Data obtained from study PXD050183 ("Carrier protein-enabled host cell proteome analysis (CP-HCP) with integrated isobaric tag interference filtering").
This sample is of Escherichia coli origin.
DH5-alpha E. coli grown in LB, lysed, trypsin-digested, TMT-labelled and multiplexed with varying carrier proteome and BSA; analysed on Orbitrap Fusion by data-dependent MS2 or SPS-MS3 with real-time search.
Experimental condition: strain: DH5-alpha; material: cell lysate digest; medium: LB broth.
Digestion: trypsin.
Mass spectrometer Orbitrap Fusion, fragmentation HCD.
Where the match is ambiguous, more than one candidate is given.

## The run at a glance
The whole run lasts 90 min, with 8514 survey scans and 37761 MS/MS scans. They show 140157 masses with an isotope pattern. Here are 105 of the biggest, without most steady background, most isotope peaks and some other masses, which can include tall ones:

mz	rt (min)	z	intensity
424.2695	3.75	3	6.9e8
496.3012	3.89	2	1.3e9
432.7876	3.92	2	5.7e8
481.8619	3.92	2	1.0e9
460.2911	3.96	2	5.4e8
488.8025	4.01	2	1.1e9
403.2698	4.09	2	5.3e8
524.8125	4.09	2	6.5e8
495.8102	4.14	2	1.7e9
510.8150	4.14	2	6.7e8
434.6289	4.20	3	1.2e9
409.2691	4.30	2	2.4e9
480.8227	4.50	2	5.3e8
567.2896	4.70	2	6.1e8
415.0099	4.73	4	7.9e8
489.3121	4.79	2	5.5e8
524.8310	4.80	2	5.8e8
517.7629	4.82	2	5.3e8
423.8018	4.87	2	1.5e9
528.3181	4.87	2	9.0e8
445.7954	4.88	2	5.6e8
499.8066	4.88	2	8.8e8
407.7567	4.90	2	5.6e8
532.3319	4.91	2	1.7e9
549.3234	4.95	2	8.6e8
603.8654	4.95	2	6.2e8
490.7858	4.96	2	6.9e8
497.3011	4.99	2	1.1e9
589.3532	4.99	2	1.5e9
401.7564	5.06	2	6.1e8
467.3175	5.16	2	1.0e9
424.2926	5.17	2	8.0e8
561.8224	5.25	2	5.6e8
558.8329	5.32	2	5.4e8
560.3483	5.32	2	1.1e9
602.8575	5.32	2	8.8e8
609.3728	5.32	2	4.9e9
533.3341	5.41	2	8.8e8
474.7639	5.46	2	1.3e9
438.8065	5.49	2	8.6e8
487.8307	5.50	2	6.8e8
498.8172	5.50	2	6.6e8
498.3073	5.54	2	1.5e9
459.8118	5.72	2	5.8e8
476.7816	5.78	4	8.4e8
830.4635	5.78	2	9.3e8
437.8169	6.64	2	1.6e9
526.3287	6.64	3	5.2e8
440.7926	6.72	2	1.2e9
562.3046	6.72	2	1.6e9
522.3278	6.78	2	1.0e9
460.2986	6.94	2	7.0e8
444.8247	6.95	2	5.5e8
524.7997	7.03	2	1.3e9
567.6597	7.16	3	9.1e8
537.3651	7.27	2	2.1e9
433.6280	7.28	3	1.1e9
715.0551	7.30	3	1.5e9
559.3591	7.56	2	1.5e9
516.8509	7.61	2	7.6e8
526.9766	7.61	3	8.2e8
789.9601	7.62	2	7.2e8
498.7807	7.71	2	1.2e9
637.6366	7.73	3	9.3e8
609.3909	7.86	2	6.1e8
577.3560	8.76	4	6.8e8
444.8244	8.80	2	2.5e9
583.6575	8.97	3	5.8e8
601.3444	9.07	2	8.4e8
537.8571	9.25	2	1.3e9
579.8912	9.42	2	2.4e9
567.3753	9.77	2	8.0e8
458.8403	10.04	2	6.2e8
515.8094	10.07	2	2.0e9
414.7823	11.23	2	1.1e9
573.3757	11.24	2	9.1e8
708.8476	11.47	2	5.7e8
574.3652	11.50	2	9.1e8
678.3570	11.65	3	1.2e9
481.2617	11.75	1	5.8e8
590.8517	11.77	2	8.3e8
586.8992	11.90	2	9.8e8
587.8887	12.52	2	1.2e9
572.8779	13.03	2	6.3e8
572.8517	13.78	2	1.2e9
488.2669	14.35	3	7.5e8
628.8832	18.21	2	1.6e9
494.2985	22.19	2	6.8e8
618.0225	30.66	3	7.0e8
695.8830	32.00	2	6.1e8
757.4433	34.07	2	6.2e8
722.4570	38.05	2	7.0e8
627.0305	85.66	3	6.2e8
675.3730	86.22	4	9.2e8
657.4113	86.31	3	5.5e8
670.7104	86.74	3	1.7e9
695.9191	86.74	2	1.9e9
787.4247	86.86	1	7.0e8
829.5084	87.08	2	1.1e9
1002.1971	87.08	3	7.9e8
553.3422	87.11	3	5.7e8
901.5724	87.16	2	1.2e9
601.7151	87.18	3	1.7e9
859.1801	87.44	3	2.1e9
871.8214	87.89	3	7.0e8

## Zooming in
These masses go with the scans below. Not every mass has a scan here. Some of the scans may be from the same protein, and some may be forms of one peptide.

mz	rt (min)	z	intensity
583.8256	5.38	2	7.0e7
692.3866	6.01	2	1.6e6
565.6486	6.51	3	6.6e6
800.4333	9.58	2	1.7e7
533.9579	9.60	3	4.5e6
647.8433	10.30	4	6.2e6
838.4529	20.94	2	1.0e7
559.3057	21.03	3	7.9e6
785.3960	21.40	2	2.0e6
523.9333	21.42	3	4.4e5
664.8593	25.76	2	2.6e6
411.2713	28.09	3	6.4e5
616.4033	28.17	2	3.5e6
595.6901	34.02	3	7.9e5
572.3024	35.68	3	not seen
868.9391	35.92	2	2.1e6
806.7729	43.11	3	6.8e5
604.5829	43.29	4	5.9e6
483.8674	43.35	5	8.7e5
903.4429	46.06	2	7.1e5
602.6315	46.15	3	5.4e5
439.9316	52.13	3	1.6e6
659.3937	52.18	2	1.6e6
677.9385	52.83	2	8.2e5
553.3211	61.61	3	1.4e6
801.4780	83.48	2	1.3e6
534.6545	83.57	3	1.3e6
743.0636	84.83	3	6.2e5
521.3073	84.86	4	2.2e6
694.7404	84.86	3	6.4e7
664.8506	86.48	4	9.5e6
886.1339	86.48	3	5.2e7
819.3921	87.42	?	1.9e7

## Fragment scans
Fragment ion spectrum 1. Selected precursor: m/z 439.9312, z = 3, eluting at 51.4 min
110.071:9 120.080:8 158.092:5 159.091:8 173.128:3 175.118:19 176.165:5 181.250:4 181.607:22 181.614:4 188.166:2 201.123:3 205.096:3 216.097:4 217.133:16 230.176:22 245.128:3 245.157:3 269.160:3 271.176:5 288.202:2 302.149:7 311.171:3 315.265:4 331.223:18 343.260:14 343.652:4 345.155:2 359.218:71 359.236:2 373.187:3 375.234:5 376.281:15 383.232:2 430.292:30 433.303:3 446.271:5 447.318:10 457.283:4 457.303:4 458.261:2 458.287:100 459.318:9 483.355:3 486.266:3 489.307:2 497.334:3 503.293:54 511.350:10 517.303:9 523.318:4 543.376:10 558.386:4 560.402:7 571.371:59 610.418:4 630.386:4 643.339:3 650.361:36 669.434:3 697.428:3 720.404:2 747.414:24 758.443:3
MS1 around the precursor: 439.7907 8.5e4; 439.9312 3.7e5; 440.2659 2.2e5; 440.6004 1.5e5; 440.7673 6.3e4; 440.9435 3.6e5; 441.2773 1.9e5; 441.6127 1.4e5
Proposed peptide: (tmt)-EVIPFGASLR (firm)
Source protein: 2-oxoglutarate dehydrogenase E1 component (sucA, P0AFG5)
Labelled peaks:
ion	m/z
imm. F	120.080
y1-NH3+	158.092
internal-SL-CO	173.128
y1+	175.118
internal-SL	201.123
internal-FG	205.096
internal-GAS	216.097
internal-PF-CO	217.133
internal-PF	245.128
y2-NH3+	271.176
y2+	288.202
internal-PFG	302.149
internal-PFGA	373.187
y3+	375.234
y4+	446.271
internal-VIPF	457.283
y5-NH3+	486.266
y5+	503.293
y6+	650.361
y7+	747.414

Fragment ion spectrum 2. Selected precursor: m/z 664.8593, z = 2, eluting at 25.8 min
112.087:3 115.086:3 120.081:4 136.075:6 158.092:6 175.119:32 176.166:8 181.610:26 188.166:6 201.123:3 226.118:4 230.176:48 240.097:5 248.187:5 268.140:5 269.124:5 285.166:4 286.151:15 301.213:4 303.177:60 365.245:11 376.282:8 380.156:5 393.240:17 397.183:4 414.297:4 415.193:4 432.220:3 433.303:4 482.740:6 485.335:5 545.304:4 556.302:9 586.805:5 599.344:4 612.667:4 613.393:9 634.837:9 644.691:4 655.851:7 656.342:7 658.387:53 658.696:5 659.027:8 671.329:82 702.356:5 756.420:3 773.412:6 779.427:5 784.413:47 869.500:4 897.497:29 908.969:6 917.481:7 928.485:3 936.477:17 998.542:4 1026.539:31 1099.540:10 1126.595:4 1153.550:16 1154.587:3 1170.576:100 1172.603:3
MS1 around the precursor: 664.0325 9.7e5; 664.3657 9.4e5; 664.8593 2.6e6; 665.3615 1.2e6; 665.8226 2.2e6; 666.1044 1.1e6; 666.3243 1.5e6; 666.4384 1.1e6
Proposed peptide: (tmt)-YYDLLEQR (firm)
Source protein: 2-oxoglutarate dehydrogenase E1 component (sucA, P0AFG5)
Labelled peaks:
ion	m/z
imm. R-NH3	112.087
imm. Y	136.075
y1-NH3+	158.092
y1+	175.119
y2-H2O+	285.166
y2-NH3+	286.151
y2+	303.177
a1+	365.245
b1+	393.240
y3-NH3+	415.193
y3+	432.220
y4+	545.304
b2+	556.302
parent-H2O++	655.851
parent-NH3++	656.342
y5+	658.387
b3+	671.329
y6+	773.412
b4+	784.413
a5+	869.500
b5+	897.497
y7+	936.477
a6+	998.542
b6+	1026.539
a7+	1126.595
b7+	1154.587

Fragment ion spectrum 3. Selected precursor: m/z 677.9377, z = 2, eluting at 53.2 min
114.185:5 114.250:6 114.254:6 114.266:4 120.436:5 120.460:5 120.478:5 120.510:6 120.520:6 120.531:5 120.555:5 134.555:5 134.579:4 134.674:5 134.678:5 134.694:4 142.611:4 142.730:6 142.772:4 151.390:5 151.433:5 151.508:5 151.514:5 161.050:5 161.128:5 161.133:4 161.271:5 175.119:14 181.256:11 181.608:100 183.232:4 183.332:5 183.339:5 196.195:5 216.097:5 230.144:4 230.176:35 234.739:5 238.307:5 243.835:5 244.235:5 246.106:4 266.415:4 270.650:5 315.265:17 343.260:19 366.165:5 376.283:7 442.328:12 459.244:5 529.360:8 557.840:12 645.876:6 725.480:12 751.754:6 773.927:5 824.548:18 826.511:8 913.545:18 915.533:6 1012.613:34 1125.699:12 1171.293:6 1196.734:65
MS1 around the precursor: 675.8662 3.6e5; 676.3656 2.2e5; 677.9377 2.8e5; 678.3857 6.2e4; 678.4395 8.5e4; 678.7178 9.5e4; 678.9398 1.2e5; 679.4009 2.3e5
Proposed peptide: (tmt)-IVSPVVIGSVR (firm)
Source protein: 2-oxoglutarate dehydrogenase E1 component (sucA, P0AFG5)
Labelled peaks:
ion	m/z
y1+	175.119
a1+	315.265
b1+	343.260
b2+	442.328
b3+	529.360
b5+	725.480
b6+	824.548
y8+	826.511
y9+	913.545
y10+	1012.613

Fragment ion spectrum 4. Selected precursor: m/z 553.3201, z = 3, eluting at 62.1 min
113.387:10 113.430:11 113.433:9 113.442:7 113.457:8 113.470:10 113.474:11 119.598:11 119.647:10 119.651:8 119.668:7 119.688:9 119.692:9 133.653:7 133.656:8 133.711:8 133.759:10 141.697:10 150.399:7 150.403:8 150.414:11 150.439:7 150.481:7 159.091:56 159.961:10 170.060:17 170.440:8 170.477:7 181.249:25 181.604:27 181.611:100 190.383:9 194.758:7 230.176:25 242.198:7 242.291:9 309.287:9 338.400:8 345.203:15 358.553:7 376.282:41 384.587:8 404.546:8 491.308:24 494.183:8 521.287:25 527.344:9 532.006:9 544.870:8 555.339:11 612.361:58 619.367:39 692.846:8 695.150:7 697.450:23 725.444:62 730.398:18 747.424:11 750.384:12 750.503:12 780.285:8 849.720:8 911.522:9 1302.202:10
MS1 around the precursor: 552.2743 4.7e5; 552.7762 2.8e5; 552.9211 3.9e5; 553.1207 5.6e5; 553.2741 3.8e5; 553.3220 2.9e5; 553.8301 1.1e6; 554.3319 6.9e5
Proposed peptide: (tmt)-DPLGLWQQDK(tmt) (firm)
Source protein: 2-oxoglutarate dehydrogenase E1 component (sucA, P0AFG5)
Labelled peaks:
ion	m/z
imm. W	159.091
b1+	345.203
y1+	376.282
y2+	491.308
a3+	527.344
b3+	555.339
b4+	612.361
y3+	619.367
a5+	697.450
b5+	725.444
y4-NH3+	730.398
y4+	747.424
b6+	911.522

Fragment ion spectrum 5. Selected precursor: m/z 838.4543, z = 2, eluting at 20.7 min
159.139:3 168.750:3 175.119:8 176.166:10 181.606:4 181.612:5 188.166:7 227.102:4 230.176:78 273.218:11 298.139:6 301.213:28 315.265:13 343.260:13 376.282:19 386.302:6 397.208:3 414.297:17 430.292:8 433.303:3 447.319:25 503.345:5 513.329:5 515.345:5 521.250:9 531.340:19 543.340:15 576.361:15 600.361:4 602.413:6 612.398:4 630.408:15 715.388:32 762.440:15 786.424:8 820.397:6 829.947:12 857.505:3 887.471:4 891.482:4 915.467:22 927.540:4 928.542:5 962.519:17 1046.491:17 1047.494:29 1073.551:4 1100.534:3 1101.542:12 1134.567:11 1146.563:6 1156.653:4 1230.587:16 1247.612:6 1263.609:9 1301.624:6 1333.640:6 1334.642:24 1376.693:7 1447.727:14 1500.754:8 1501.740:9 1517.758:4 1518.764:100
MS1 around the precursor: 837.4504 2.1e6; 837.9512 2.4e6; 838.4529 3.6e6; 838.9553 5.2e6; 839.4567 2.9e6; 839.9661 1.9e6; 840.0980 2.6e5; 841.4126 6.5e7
Proposed peptide: (tmt)-ISTVPEAVEMQSR (firm)
Source protein: 2-oxoglutarate dehydrogenase E1 component (sucA, P0AFG5)
Labelled peaks:
ion	m/z
y1+	175.119
a1+	315.265
b1+	343.260
b2+	430.292
a3+	503.345
b3-H2O+	513.329
y4+	521.250
b3+	531.340
a4+	602.413
b4-H2O+	612.398
b4+	630.408
y7+	820.397
parent-NH3++	829.947
b7+	927.540
y9+	1046.491
y12+	1333.640

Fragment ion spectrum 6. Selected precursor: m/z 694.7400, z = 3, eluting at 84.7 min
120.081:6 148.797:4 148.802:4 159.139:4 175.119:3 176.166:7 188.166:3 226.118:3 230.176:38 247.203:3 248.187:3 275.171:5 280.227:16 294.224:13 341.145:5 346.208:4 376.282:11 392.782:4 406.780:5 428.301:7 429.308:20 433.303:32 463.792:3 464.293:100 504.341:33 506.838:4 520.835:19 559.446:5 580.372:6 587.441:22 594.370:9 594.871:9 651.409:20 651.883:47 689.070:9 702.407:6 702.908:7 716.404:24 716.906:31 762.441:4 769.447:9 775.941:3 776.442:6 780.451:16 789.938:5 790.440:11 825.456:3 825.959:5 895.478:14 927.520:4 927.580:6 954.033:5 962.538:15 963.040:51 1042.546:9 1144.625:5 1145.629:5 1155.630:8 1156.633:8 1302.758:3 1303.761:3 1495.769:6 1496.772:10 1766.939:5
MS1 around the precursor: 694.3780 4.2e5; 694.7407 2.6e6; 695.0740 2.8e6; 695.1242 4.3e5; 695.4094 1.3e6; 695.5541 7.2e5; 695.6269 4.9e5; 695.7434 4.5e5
Proposed peptide: (tmt)-K(tmt)PQDLFDEFAGK(tmt) (firm)
Source protein: 2-oxoglutarate dehydrogenase E1 component (sucA, P0AFG5)
Labelled peaks:
ion	m/z
imm. F	120.081
b1++	294.224
y1+	376.282
b3++	406.780
y2+	433.303
b4++	464.293
y3+	504.341
b5++	520.835
a1+	559.446
b1+	587.441
b6++	594.370
b6++ 13C	594.871
y4+	651.409
b7++	651.883
parent-NH3+++	689.070
b8++	716.404
b8++ 13C	716.906
y5-H2O+	762.441
y5+	780.451
b9++	789.938
b10++	825.456
b10++ 13C	825.959
y6+	895.478
b4+	927.580
y7+	1042.546
y8+	1155.630
y8+ 13C	1156.633
b7+	1302.758
b7+ 13C	1303.761
y11+	1495.769
y11+ 13C	1496.772

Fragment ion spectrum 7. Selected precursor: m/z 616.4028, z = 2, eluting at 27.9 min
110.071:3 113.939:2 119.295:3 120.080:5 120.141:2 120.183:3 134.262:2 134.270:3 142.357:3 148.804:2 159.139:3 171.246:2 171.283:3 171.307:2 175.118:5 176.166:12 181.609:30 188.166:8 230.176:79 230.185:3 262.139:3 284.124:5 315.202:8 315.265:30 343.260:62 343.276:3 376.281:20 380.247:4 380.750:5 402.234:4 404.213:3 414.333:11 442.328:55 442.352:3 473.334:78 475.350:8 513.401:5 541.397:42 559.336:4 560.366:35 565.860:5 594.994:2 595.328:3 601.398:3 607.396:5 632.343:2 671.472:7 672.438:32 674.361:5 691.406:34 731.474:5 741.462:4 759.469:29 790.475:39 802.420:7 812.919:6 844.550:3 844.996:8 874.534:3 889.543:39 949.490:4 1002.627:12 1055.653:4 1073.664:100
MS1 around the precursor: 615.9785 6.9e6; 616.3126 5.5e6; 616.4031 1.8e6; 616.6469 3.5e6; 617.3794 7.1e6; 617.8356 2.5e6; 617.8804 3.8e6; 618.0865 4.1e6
Proposed peptide: (tmt)-LVVMSPK(tmt) (firm)
Source protein: 2-oxoglutarate dehydrogenase E1 component (sucA, P0AFG5)
Labelled peaks:
ion	m/z
a1+	315.265
b1+	343.260
y1+	376.281
a2+	414.333
b2+	442.328
y2+	473.334
a3+	513.401
b3+	541.397
y3+	560.366
parent-H2O++	607.396
b4+	672.438
y4+	691.406
a5+	731.474
b5-H2O+	741.462
b5+	759.469
y5+	790.475
y6+	889.543

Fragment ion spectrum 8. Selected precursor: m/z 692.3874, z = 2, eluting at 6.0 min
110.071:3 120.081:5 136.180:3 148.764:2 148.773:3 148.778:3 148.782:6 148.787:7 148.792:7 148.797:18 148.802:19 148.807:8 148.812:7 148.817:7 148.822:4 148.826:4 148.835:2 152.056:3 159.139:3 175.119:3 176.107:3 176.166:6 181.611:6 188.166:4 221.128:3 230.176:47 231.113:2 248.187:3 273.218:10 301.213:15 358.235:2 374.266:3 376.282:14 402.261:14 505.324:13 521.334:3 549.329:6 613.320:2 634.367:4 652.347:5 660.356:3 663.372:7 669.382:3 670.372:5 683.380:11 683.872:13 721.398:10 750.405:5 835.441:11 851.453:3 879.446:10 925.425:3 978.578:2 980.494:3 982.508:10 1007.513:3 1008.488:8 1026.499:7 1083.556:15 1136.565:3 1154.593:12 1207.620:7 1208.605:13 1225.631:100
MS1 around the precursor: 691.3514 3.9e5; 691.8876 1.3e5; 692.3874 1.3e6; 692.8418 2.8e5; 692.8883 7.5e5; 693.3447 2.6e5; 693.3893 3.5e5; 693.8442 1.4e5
Proposed peptide: (tmt)-ATFNSEEK(tmt) (firm)
Source protein: 2-oxoglutarate dehydrogenase E1 component (sucA, P0AFG5)
Labelled peaks:
ion	m/z
imm. F	120.081
a1+	273.218
b1+	301.213
a2+	374.266
y1+	376.282
b2+	402.261
y2+	505.324
a3+	521.334
b3+	549.329
y3+	634.367
b4+	663.372
parent-H2O++	683.380
parent-NH3++	683.872
y4+	721.398
b5+	750.405
y5+	835.441
a6+	851.453
b6+	879.446
a7+	980.494
y6+	982.508
b7+	1008.488
y7+	1083.556

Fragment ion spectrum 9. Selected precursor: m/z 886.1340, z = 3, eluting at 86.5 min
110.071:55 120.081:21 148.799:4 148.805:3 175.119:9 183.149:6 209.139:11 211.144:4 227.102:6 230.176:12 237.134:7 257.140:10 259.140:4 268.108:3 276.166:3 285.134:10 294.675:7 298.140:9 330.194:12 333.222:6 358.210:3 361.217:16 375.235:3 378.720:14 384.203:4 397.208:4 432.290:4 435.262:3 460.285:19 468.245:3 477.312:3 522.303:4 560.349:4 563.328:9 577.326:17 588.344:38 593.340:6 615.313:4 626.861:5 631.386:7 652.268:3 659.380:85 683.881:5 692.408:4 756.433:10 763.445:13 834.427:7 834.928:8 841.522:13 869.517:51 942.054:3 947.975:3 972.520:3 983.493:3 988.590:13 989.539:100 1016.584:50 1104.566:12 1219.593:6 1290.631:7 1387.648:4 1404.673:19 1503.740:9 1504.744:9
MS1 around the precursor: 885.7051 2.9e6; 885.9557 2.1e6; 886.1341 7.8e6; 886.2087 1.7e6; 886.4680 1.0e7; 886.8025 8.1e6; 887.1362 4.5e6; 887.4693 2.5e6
Proposed peptide: (tmt)-MVQAPIFHVNADDPEAVAFVTR (firm)
Source protein: 2-oxoglutarate dehydrogenase E1 component (sucA, P0AFG5)
Labelled peaks:
ion	m/z
imm. H	110.071
imm. F	120.081
y1+	175.119
internal-PI-CO	183.149
internal-HV-CO	209.139
internal-PI	211.144
internal-PE	227.102
internal-HV	237.134
internal-FH-CO	257.140
y2-NH3+	259.140
y2+	276.166
internal-FH	285.134
internal-PEA	298.140
y3-NH3+	358.210
b1+	361.217
y3+	375.235
internal-FHV	384.203
internal-PEAV	397.208
a2+	432.290
b2+	460.285
internal-PEAVA	468.245
y4+	522.303
a3+	560.349
b8++	577.326
b3+	588.344
y5+	593.340
internal-PEAVAF	615.313
b9++	626.861
b4+	659.380
b10++	683.881
y6+	692.408
b5+	756.433
y7+	763.445
b13++	834.427
b13++ 13C	834.928
a6+	841.522
b6+	869.517
y9-NH3+	972.520
a7+	988.590
y9+	989.539
b7+	1016.584
y10+	1104.566
y11+	1219.593
y12+	1290.631
y13-NH3+	1387.648
y13+	1404.673
y14+	1503.740
y14+ 13C	1504.744

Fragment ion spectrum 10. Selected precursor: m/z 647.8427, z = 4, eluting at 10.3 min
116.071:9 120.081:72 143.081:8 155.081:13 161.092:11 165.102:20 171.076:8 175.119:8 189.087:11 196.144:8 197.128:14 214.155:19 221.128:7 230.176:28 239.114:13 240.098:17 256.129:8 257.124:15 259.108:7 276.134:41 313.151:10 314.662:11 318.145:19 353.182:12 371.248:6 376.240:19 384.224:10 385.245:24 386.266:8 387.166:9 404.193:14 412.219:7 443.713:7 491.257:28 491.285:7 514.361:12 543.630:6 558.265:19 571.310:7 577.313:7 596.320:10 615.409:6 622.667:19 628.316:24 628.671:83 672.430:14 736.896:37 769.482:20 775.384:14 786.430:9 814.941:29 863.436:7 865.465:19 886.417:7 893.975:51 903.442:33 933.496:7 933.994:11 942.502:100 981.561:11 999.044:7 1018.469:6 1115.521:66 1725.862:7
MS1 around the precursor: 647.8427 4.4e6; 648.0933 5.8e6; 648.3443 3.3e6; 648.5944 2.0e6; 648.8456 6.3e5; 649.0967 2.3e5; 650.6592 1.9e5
Proposed peptide: STFQQLPGTGVK(tmt)PDQFHSQTR (firm)
Source protein: 2-oxoglutarate dehydrogenase E1 component (sucA, P0AFG5)
Labelled peaks:
ion	m/z
imm. F	120.081
internal-PG	155.081
a2+	161.092
b2-H2O+	171.076
y1+	175.119
b2+	189.087
internal-PGT	256.129
internal-QQ	257.124
internal-FQ	276.134
internal-PGTG	313.151
y5++	314.662
b3-H2O+	318.145
internal-FQQ	404.193
internal-PGTGV	412.219
y7-NH3++	443.713
y4+	491.257
y12+++	543.630
y9++	558.265
y13+++	577.313
y14+++	596.320
y5+	628.316
y15+++	628.671
y10++	736.896
internal-PGTGVK(tmt)	769.482
y6+	775.384
y11++	786.430
y12++	814.941
y13++	865.465
y7-NH3+	886.417
y14++	893.975
y7+	903.442
y15-H2O++	933.496
y15-NH3++	933.994
y15++	942.502
y16++	999.044
y8+	1018.469
y9+	1115.521

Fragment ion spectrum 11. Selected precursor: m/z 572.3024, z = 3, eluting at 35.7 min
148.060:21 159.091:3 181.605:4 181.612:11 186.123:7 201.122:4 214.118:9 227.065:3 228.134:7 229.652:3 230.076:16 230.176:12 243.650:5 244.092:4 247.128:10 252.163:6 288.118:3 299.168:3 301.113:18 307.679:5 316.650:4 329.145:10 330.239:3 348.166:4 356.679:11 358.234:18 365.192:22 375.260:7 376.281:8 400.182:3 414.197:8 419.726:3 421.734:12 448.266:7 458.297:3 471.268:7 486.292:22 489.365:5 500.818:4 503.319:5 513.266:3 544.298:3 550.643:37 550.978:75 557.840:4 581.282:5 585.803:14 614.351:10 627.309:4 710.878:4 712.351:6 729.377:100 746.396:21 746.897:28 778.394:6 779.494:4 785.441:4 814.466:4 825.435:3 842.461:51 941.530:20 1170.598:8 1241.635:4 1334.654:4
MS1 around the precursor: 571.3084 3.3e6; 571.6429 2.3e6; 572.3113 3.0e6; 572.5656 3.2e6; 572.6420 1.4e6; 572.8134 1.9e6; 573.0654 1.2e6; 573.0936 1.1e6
Proposed peptide: (tmt)-QQQDLVNDALNVE (firm)
Source protein: 2-oxoglutarate dehydrogenase E1 component (sucA, P0AFG5)
Labelled peaks:
ion	m/z
y1+	148.060
y2+	247.128
internal-NDA	301.113
internal-VND	329.145
a1+	330.239
b1+	358.234
internal-VNDA	400.182
internal-NDAL	414.197
a2+	458.297
b2+	486.292
b3+	614.351
b4-NH3+	712.351
b4+	729.377
a5+	814.466
b5-NH3+	825.435
b5+	842.461
b6+	941.530
b8+	1170.598
b9+	1241.635

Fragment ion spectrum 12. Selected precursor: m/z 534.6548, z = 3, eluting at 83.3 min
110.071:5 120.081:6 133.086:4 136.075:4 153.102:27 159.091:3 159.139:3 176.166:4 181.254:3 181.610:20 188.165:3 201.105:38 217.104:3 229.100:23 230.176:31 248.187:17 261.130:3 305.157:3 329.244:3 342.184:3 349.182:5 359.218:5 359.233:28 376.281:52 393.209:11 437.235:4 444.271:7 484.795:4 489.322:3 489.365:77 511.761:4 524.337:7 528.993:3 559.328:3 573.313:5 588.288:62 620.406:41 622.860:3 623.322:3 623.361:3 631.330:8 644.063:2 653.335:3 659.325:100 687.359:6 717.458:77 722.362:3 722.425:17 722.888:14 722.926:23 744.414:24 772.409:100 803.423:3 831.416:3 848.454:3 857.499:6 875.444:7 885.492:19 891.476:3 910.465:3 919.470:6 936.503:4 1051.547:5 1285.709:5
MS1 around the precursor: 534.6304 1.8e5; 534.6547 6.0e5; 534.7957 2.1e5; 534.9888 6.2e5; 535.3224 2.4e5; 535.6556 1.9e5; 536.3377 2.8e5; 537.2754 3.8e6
Proposed peptide: (tmt)-EGGDALIPMLK(tmt) (firm)
Source protein: 2-oxoglutarate dehydrogenase E1 component (sucA, P0AFG5)
Labelled peaks:
ion	m/z
internal-PM-CO	201.105
internal-PM	229.100
b1+	359.218
y4++	359.233
y1+	376.281
y2+	489.365
b4+	588.288
y3+	620.406
a5+	631.330
b5+	659.325
y4+	717.458
a6+	744.414
b6+	772.409
a7+	857.499
b7+	885.492

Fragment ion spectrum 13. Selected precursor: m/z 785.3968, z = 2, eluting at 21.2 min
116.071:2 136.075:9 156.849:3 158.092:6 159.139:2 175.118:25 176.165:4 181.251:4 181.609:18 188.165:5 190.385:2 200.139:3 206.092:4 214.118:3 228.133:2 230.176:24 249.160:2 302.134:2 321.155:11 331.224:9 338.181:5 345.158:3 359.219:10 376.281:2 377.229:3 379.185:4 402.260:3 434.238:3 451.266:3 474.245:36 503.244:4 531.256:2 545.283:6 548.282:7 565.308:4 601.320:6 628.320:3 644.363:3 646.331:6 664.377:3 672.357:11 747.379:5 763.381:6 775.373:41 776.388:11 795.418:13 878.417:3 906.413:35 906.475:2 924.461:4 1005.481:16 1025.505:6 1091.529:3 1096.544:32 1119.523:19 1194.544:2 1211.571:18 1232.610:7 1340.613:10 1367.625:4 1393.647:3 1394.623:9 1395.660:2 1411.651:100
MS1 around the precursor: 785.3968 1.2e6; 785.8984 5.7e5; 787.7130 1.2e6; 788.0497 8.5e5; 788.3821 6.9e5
Proposed peptide: (tmt)-EDATEMVNLYR (firm)
Source protein: 2-oxoglutarate dehydrogenase E1 component (sucA, P0AFG5)
Labelled peaks:
ion	m/z
imm. Y	136.075
y1-NH3+	158.092
y1+	175.118
internal-NL-CO	200.139
internal-VN	214.118
internal-NL	228.133
internal-ATE	302.134
y2-NH3+	321.155
a1+	331.224
y2+	338.181
internal-MVN	345.158
b1+	359.219
y3-NH3+	434.238
y3+	451.266
b2+	474.245
b3+	545.283
y4-NH3+	548.282
y4+	565.308
b4-H2O+	628.320
b4+	646.331
y5+	664.377
b5+	775.373
parent-H2O++	776.388
y6+	795.418
a6+	878.417
b6+	906.413
y7+	924.461
b7+	1005.481
y8+	1025.505
a8+	1091.529
y9+	1096.544
b8+	1119.523
y10-NH3+	1194.544
y10+	1211.571
b9+	1232.610
b10+	1395.660

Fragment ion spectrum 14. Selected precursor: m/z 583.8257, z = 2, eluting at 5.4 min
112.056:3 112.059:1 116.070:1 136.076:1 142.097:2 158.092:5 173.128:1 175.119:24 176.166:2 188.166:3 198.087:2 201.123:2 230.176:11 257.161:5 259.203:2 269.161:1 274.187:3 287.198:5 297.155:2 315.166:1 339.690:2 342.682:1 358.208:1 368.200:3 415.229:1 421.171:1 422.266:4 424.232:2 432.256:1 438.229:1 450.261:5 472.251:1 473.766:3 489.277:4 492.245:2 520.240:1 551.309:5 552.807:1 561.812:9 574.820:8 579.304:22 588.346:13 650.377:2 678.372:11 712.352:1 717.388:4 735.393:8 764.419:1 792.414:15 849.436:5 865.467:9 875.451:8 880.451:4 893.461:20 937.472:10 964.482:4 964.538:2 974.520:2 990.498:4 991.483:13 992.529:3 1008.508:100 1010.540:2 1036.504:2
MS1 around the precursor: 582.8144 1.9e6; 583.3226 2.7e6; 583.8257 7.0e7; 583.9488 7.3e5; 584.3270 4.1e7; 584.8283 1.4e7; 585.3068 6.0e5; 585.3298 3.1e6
Proposed peptide: (tmt)-GYEVGGTVR (firm)
Source protein: 2-oxoglutarate dehydrogenase E1 component (sucA, P0AFG5)
Labelled peaks:
ion	m/z
imm. Y	136.076
y1-NH3+	158.092
internal-TV-CO	173.128
y1+	175.119
internal-TV	201.123
y2-NH3+	257.161
y2+	274.187
internal-VGGT	315.166
y3-NH3+	358.208
y4-NH3+	415.229
a2+	422.266
y4+	432.256
b2+	450.261
y5-NH3+	472.251
y5+	489.277
a3+	551.309
parent-H2O++	574.820
b3+	579.304
y6+	588.346
a4+	650.377
b4+	678.372
y7+	717.388
b5+	735.393
a6+	764.419
b6+	792.414
a7+	865.467
b7-H2O+	875.451
y8+	880.451
b7+	893.461
a8+	964.538
b8-H2O+	974.520
b8+	992.529

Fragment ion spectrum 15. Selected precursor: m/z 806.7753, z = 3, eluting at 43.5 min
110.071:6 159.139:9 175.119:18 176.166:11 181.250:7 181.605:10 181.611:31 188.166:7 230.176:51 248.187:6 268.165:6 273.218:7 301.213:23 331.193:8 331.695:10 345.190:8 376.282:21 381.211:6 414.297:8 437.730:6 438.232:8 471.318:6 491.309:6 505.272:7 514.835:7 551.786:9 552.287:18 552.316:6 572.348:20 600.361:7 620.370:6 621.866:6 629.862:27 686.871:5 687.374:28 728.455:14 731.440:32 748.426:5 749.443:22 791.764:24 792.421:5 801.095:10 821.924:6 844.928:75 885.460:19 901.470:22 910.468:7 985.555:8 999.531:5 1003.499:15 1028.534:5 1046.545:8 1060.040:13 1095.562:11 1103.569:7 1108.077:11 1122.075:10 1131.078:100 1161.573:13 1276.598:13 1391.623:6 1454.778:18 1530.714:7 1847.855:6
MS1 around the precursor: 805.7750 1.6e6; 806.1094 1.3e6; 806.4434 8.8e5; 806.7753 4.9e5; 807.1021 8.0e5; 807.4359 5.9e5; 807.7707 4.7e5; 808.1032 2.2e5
Proposed peptide: (tmt)-GHQHANLDPLGLWQQDK(tmt) selected as M+3 (tentative); alternatively (tmt)-GHQHAN(deam)LDPLGLWQQDK(tmt) selected as M+2 (speculative)
The extra dalton could be deamidation or an isotope peak.
Source protein: 2-oxoglutarate dehydrogenase E1 component (sucA, P0AFG5), if the peptide is right
Labelled peaks (top candidate):
ion	m/z
imm. H	110.071
b4++	345.190
y1+	376.282
b6++	437.730
b6++ 13C	438.232
y2+	491.309
b8++	551.786
b8++ 13C	552.287
b3+	552.316

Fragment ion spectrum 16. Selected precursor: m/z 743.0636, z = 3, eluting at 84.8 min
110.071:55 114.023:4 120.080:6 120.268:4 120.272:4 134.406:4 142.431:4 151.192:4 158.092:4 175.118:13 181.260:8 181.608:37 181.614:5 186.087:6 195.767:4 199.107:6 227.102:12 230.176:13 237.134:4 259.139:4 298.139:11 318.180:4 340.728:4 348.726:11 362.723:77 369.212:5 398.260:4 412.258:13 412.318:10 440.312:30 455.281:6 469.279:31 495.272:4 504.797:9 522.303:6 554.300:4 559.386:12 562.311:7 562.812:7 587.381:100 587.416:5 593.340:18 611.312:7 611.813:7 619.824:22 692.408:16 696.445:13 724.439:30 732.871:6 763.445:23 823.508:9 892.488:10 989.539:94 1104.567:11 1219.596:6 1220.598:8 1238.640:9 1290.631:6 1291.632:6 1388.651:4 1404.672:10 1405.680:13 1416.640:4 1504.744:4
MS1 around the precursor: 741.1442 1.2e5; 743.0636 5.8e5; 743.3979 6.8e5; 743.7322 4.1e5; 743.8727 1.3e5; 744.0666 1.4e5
Against scan 9, the neutral mass is about 429.21 Da lighter. Recurring here: that scan's y5+, y6+, y7+, y9+, y10+, y11+, y12+ and y13+. Moved by the same mass, divided by the ion's charge: that scan's b6+ to 440.312 (b2+ here), b7+ to 587.381 (b3+ here), b8++ to 362.723 (b4++ here), b9++ to 412.258 (b5++ here), b10++ to 469.279 (b6++ here).
Proposed peptide: (tmt)-PIFHVNADDPEAVAFVTR (firm)
Source protein: 2-oxoglutarate dehydrogenase E1 component (sucA, P0AFG5)
Labelled peaks:
ion	m/z
imm. H	110.071
imm. F	120.080
y1-NH3+	158.092
y1+	175.118
internal-NA	186.087
internal-PE-CO	199.107
internal-PE	227.102
internal-HV	237.134
y2-NH3+	259.139
internal-PEA	298.139
internal-VAF	318.180
b4++	362.723
b5++	412.258
a2+	412.318
b2+	440.312
b6++	469.279
y9++	495.272
b7++	504.797
y4+	522.303
a3+	559.386
b8++	562.311
b8++ 13C	562.812
b3+	587.381
y5+	593.340
b9-NH3++	611.312
b9-NH3++ 13C	611.813
b9++	619.824
y6+	692.408
a4+	696.445
b4+	724.439
b11++	732.871
y7+	763.445
b5+	823.508
y8+	892.488
y9+	989.539
y10+	1104.567
y11+	1219.596
y11+ 13C	1220.598
b9+	1238.640
y12+	1290.631
y12+ 13C	1291.632
y13+	1404.672
y13+ 13C	1405.680

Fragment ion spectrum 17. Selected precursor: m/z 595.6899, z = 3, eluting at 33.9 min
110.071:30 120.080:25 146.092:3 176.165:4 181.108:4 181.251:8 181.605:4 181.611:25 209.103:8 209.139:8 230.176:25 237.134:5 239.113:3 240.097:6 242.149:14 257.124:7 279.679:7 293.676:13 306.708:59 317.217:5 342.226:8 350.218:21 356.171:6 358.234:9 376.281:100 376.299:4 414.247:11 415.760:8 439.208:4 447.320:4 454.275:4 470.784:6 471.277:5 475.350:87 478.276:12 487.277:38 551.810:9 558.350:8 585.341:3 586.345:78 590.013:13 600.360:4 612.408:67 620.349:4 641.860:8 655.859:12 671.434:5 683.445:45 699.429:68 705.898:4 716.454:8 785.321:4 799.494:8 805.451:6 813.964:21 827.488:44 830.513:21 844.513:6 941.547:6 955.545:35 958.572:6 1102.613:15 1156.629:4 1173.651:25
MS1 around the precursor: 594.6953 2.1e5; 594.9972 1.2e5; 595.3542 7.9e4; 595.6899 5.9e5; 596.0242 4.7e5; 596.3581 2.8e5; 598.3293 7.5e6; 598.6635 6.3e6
Proposed peptide: (tmt)-QEVLQQFAHVK(tmt) (firm)
Source protein: 2-oxoglutarate dehydrogenase E1 component (sucA, P0AFG5)
Labelled peaks:
ion	m/z
imm. H	110.071
imm. F	120.080
internal-AH-CO	181.108
internal-AH	209.103
internal-HV-CO	209.139
internal-HV	237.134
internal-LQ	242.149
internal-QQ	257.124
y3++	306.708
y4++	342.226
internal-FAH	356.171
b1+	358.234
y1+	376.281
y5++	415.760
y6-NH3++	471.277
y2+	475.350
b2+	487.277
a3+	558.350
b3+	586.345
parent-NH3+++	590.013
y8++	600.360
y3+	612.408
b9++	655.859
a4+	671.434
y4+	683.445
b4+	699.429
y10-NH3++	705.898
a5+	799.494
b5+	827.488
y5+	830.513
y6-NH3+	941.547
b6+	955.545
y6+	958.572
b7+	1102.613
b8-NH3+	1156.629
b8+	1173.651

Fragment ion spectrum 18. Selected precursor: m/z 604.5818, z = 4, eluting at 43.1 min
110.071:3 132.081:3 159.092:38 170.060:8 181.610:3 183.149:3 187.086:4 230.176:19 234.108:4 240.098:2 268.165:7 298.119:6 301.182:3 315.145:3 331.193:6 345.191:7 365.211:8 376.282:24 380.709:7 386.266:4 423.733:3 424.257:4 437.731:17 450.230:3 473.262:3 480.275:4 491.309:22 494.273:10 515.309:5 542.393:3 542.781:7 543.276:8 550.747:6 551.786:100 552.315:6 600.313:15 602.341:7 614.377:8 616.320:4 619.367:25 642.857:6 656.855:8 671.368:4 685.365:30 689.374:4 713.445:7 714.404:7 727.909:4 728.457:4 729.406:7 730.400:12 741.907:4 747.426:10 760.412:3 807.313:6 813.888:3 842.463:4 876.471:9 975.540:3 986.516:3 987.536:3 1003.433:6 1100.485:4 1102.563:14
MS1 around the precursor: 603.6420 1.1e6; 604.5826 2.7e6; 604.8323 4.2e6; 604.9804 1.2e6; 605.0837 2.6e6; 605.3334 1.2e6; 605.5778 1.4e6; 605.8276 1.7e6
Relative to scan 4, the neutral mass is about 757.36 Da heavier. Shared peaks include that scan's y1+, y2+, y3+ and y4+. Shifted by that mass: that scan's b1+ to 1102.563 (b8+ here).
Proposed peptide: (tmt)-GHQHANLDPLGLWQQDK(tmt) (firm)
Source protein: 2-oxoglutarate dehydrogenase E1 component (sucA, P0AFG5)
Labelled peaks:
ion	m/z
imm. H	110.071
imm. W	159.092
internal-PLG	268.165
y3-H2O++	301.182
internal-WQ	315.145
b4++	345.191
y4-H2O++	365.211
y1+	376.282
b5++	380.709
b2+	424.257
b6++	437.731
y2+	491.309
b7++	494.273
b8-H2O++	542.781
b8-NH3++	543.276
b8++	551.786
b3+	552.315
b9++	600.313
y3-NH3+	602.341
y3+	619.367
b10++	656.855
b4-H2O+	671.368
b11++	685.365
b4+	689.374
y4-H2O+	729.406
y4-NH3+	730.400
b12++	741.907
y4+	747.426
b5+	760.412
b7+	987.536
b8+	1102.563

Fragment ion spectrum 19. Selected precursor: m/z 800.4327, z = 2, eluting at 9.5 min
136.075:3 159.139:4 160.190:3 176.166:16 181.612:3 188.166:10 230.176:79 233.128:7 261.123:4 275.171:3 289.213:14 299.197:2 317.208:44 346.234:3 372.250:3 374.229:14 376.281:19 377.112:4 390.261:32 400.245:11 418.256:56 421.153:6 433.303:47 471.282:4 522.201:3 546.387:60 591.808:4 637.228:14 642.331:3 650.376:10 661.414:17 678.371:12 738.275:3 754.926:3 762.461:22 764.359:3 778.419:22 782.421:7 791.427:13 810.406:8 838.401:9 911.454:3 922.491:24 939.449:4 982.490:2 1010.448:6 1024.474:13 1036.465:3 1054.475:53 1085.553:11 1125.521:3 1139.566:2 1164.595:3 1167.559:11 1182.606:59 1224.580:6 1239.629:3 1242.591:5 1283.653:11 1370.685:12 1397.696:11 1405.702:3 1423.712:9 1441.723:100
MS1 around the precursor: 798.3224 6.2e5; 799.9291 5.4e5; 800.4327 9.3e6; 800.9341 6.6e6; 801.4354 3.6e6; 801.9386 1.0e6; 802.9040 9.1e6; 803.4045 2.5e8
Proposed peptide: (tmt)-STPYC(cam)TDIGK(tmt) (firm)
Source protein: 2-oxoglutarate dehydrogenase E1 component (sucA, P0AFG5)
Labelled peaks:
ion	m/z
imm. Y	136.075
internal-PY-CO	233.128
internal-PY	261.123
a1+	289.213
b1+	317.208
y1+	376.281
internal-C(cam)TD	377.112
a2+	390.261
b2-H2O+	400.245
b2+	418.256
internal-PYC(cam)	421.153
y2+	433.303
internal-TPYC(cam)	522.201
y3+	546.387
y8++	591.808
internal-PYC(cam)TD	637.228
y9++	642.331
a4+	650.376
y4+	661.414
b4+	678.371
y5+	762.461
parent-H2O++	791.427
a5+	810.406
b5+	838.401
a6+	911.454
y6+	922.491
b6+	939.449
b7-H2O+	1036.465
b7+	1054.475
y7+	1085.553
a8+	1139.566
y8-H2O+	1164.595
b8+	1167.559
y8+	1182.606
b9+	1224.580
y9+	1283.653

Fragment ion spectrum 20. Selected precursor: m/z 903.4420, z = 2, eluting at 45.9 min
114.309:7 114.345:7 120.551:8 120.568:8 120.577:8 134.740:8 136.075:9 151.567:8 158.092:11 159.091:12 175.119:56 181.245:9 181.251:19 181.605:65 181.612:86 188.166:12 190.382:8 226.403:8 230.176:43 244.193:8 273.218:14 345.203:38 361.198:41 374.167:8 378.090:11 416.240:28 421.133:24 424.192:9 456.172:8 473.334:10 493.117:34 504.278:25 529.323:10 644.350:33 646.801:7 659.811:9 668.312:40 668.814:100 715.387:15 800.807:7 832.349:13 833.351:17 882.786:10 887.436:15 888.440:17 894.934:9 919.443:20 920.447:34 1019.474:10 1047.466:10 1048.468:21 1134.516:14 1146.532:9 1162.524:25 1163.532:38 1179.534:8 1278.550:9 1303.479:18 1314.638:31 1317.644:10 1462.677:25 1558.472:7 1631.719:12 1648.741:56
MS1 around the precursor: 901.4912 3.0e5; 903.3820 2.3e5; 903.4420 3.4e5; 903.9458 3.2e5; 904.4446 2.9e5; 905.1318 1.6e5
Proposed peptide: (tmt)-DALDAGDC(cam)VVAEWR (firm)
Source protein: 2-oxoglutarate dehydrogenase E1 component (sucA, P0AFG5)
Labelled peaks:
ion	m/z
y1-NH3+	158.092
imm. W	159.091
y1+	175.119
b1+	345.203
y2+	361.198
b2+	416.240
b3+	529.323
b4+	644.350
b5+	715.387
b7+	887.436
parent-NH3++	894.934
y7+	919.443
a8+	1019.474
b8+	1047.466
b9+	1146.532
y10+	1162.524

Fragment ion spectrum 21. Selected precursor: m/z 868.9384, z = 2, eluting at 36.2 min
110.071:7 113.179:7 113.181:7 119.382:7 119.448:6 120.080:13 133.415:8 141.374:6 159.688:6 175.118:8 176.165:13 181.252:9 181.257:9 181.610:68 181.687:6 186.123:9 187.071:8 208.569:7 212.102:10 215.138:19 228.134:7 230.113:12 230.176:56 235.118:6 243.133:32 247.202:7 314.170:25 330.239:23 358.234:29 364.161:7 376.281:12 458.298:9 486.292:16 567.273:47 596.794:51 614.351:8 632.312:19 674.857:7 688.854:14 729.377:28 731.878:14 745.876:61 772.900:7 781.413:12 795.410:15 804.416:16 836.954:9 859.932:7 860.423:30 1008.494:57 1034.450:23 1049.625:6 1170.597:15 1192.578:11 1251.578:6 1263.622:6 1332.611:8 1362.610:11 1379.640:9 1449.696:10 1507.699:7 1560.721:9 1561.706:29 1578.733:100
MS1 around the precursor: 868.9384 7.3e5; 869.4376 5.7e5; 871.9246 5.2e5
Proposed peptide: no peptide assigned

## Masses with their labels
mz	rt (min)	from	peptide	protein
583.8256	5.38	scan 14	(tmt)-GYEVGGTVR	sucA
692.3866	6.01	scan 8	(tmt)-ATFNSEEK(tmt)	sucA
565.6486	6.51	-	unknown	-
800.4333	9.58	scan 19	(tmt)-STPYC(cam)TDIGK(tmt)	sucA
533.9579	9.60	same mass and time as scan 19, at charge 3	(tmt)-STPYC(cam)TDIGK(tmt)	sucA
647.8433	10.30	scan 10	STFQQLPGTGVK(tmt)PDQFHSQTR	sucA
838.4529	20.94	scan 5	(tmt)-ISTVPEAVEMQSR	sucA
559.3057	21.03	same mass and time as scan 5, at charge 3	(tmt)-ISTVPEAVEMQSR	sucA
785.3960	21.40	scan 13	(tmt)-EDATEMVNLYR	sucA
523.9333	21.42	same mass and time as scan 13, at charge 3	(tmt)-EDATEMVNLYR	sucA
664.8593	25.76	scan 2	(tmt)-YYDLLEQR	sucA
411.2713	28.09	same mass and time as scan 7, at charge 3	(tmt)-LVVMSPK(tmt)	sucA
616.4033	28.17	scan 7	(tmt)-LVVMSPK(tmt)	sucA
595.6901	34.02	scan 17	(tmt)-QEVLQQFAHVK(tmt)	sucA
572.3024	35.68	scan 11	(tmt)-QQQDLVNDALNVE	sucA
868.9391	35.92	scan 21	unknown	-
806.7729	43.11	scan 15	(tmt)-GHQHANLDPLGLWQQDK(tmt) selected as M+3 (uncertain)	sucA, if the peptide is right
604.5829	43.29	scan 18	(tmt)-GHQHANLDPLGLWQQDK(tmt)	sucA
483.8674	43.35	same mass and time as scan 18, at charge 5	(tmt)-GHQHANLDPLGLWQQDK(tmt)	sucA
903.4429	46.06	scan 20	(tmt)-DALDAGDC(cam)VVAEWR	sucA
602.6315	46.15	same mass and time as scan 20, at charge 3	(tmt)-DALDAGDC(cam)VVAEWR	sucA
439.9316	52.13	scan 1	(tmt)-EVIPFGASLR	sucA
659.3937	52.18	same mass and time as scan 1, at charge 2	(tmt)-EVIPFGASLR	sucA
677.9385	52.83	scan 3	(tmt)-IVSPVVIGSVR	sucA
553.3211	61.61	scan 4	(tmt)-DPLGLWQQDK(tmt)	sucA
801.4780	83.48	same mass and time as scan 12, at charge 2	(tmt)-EGGDALIPMLK(tmt)	sucA
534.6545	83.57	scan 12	(tmt)-EGGDALIPMLK(tmt)	sucA
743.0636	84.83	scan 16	(tmt)-PIFHVNADDPEAVAFVTR	sucA
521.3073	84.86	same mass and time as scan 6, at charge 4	(tmt)-K(tmt)PQDLFDEFAGK(tmt)	sucA
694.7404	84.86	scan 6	(tmt)-K(tmt)PQDLFDEFAGK(tmt)	sucA
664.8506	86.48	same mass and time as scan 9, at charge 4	(tmt)-MVQAPIFHVNADDPEAVAFVTR	sucA
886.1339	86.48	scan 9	(tmt)-MVQAPIFHVNADDPEAVAFVTR	sucA
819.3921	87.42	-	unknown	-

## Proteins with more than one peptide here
- Scans 1, 2, 3, 4, 5, 6, 7, 8, 9, 10, 11, 12, 13, 14, 16, 17, 18, 19 and 20: 19 peptides of 2-oxoglutarate dehydrogenase E1 component (sucA, P0AFG5). These scans cover residues 43-63, 103-119, 193-200, 230-240, 274-285, 325-335, 377-385, 404-435, 500-524, 561-573, 773-779, 825-832, 857-867, 891-900 and 921-933 of its 933 residues. Scan 15 may belong here too.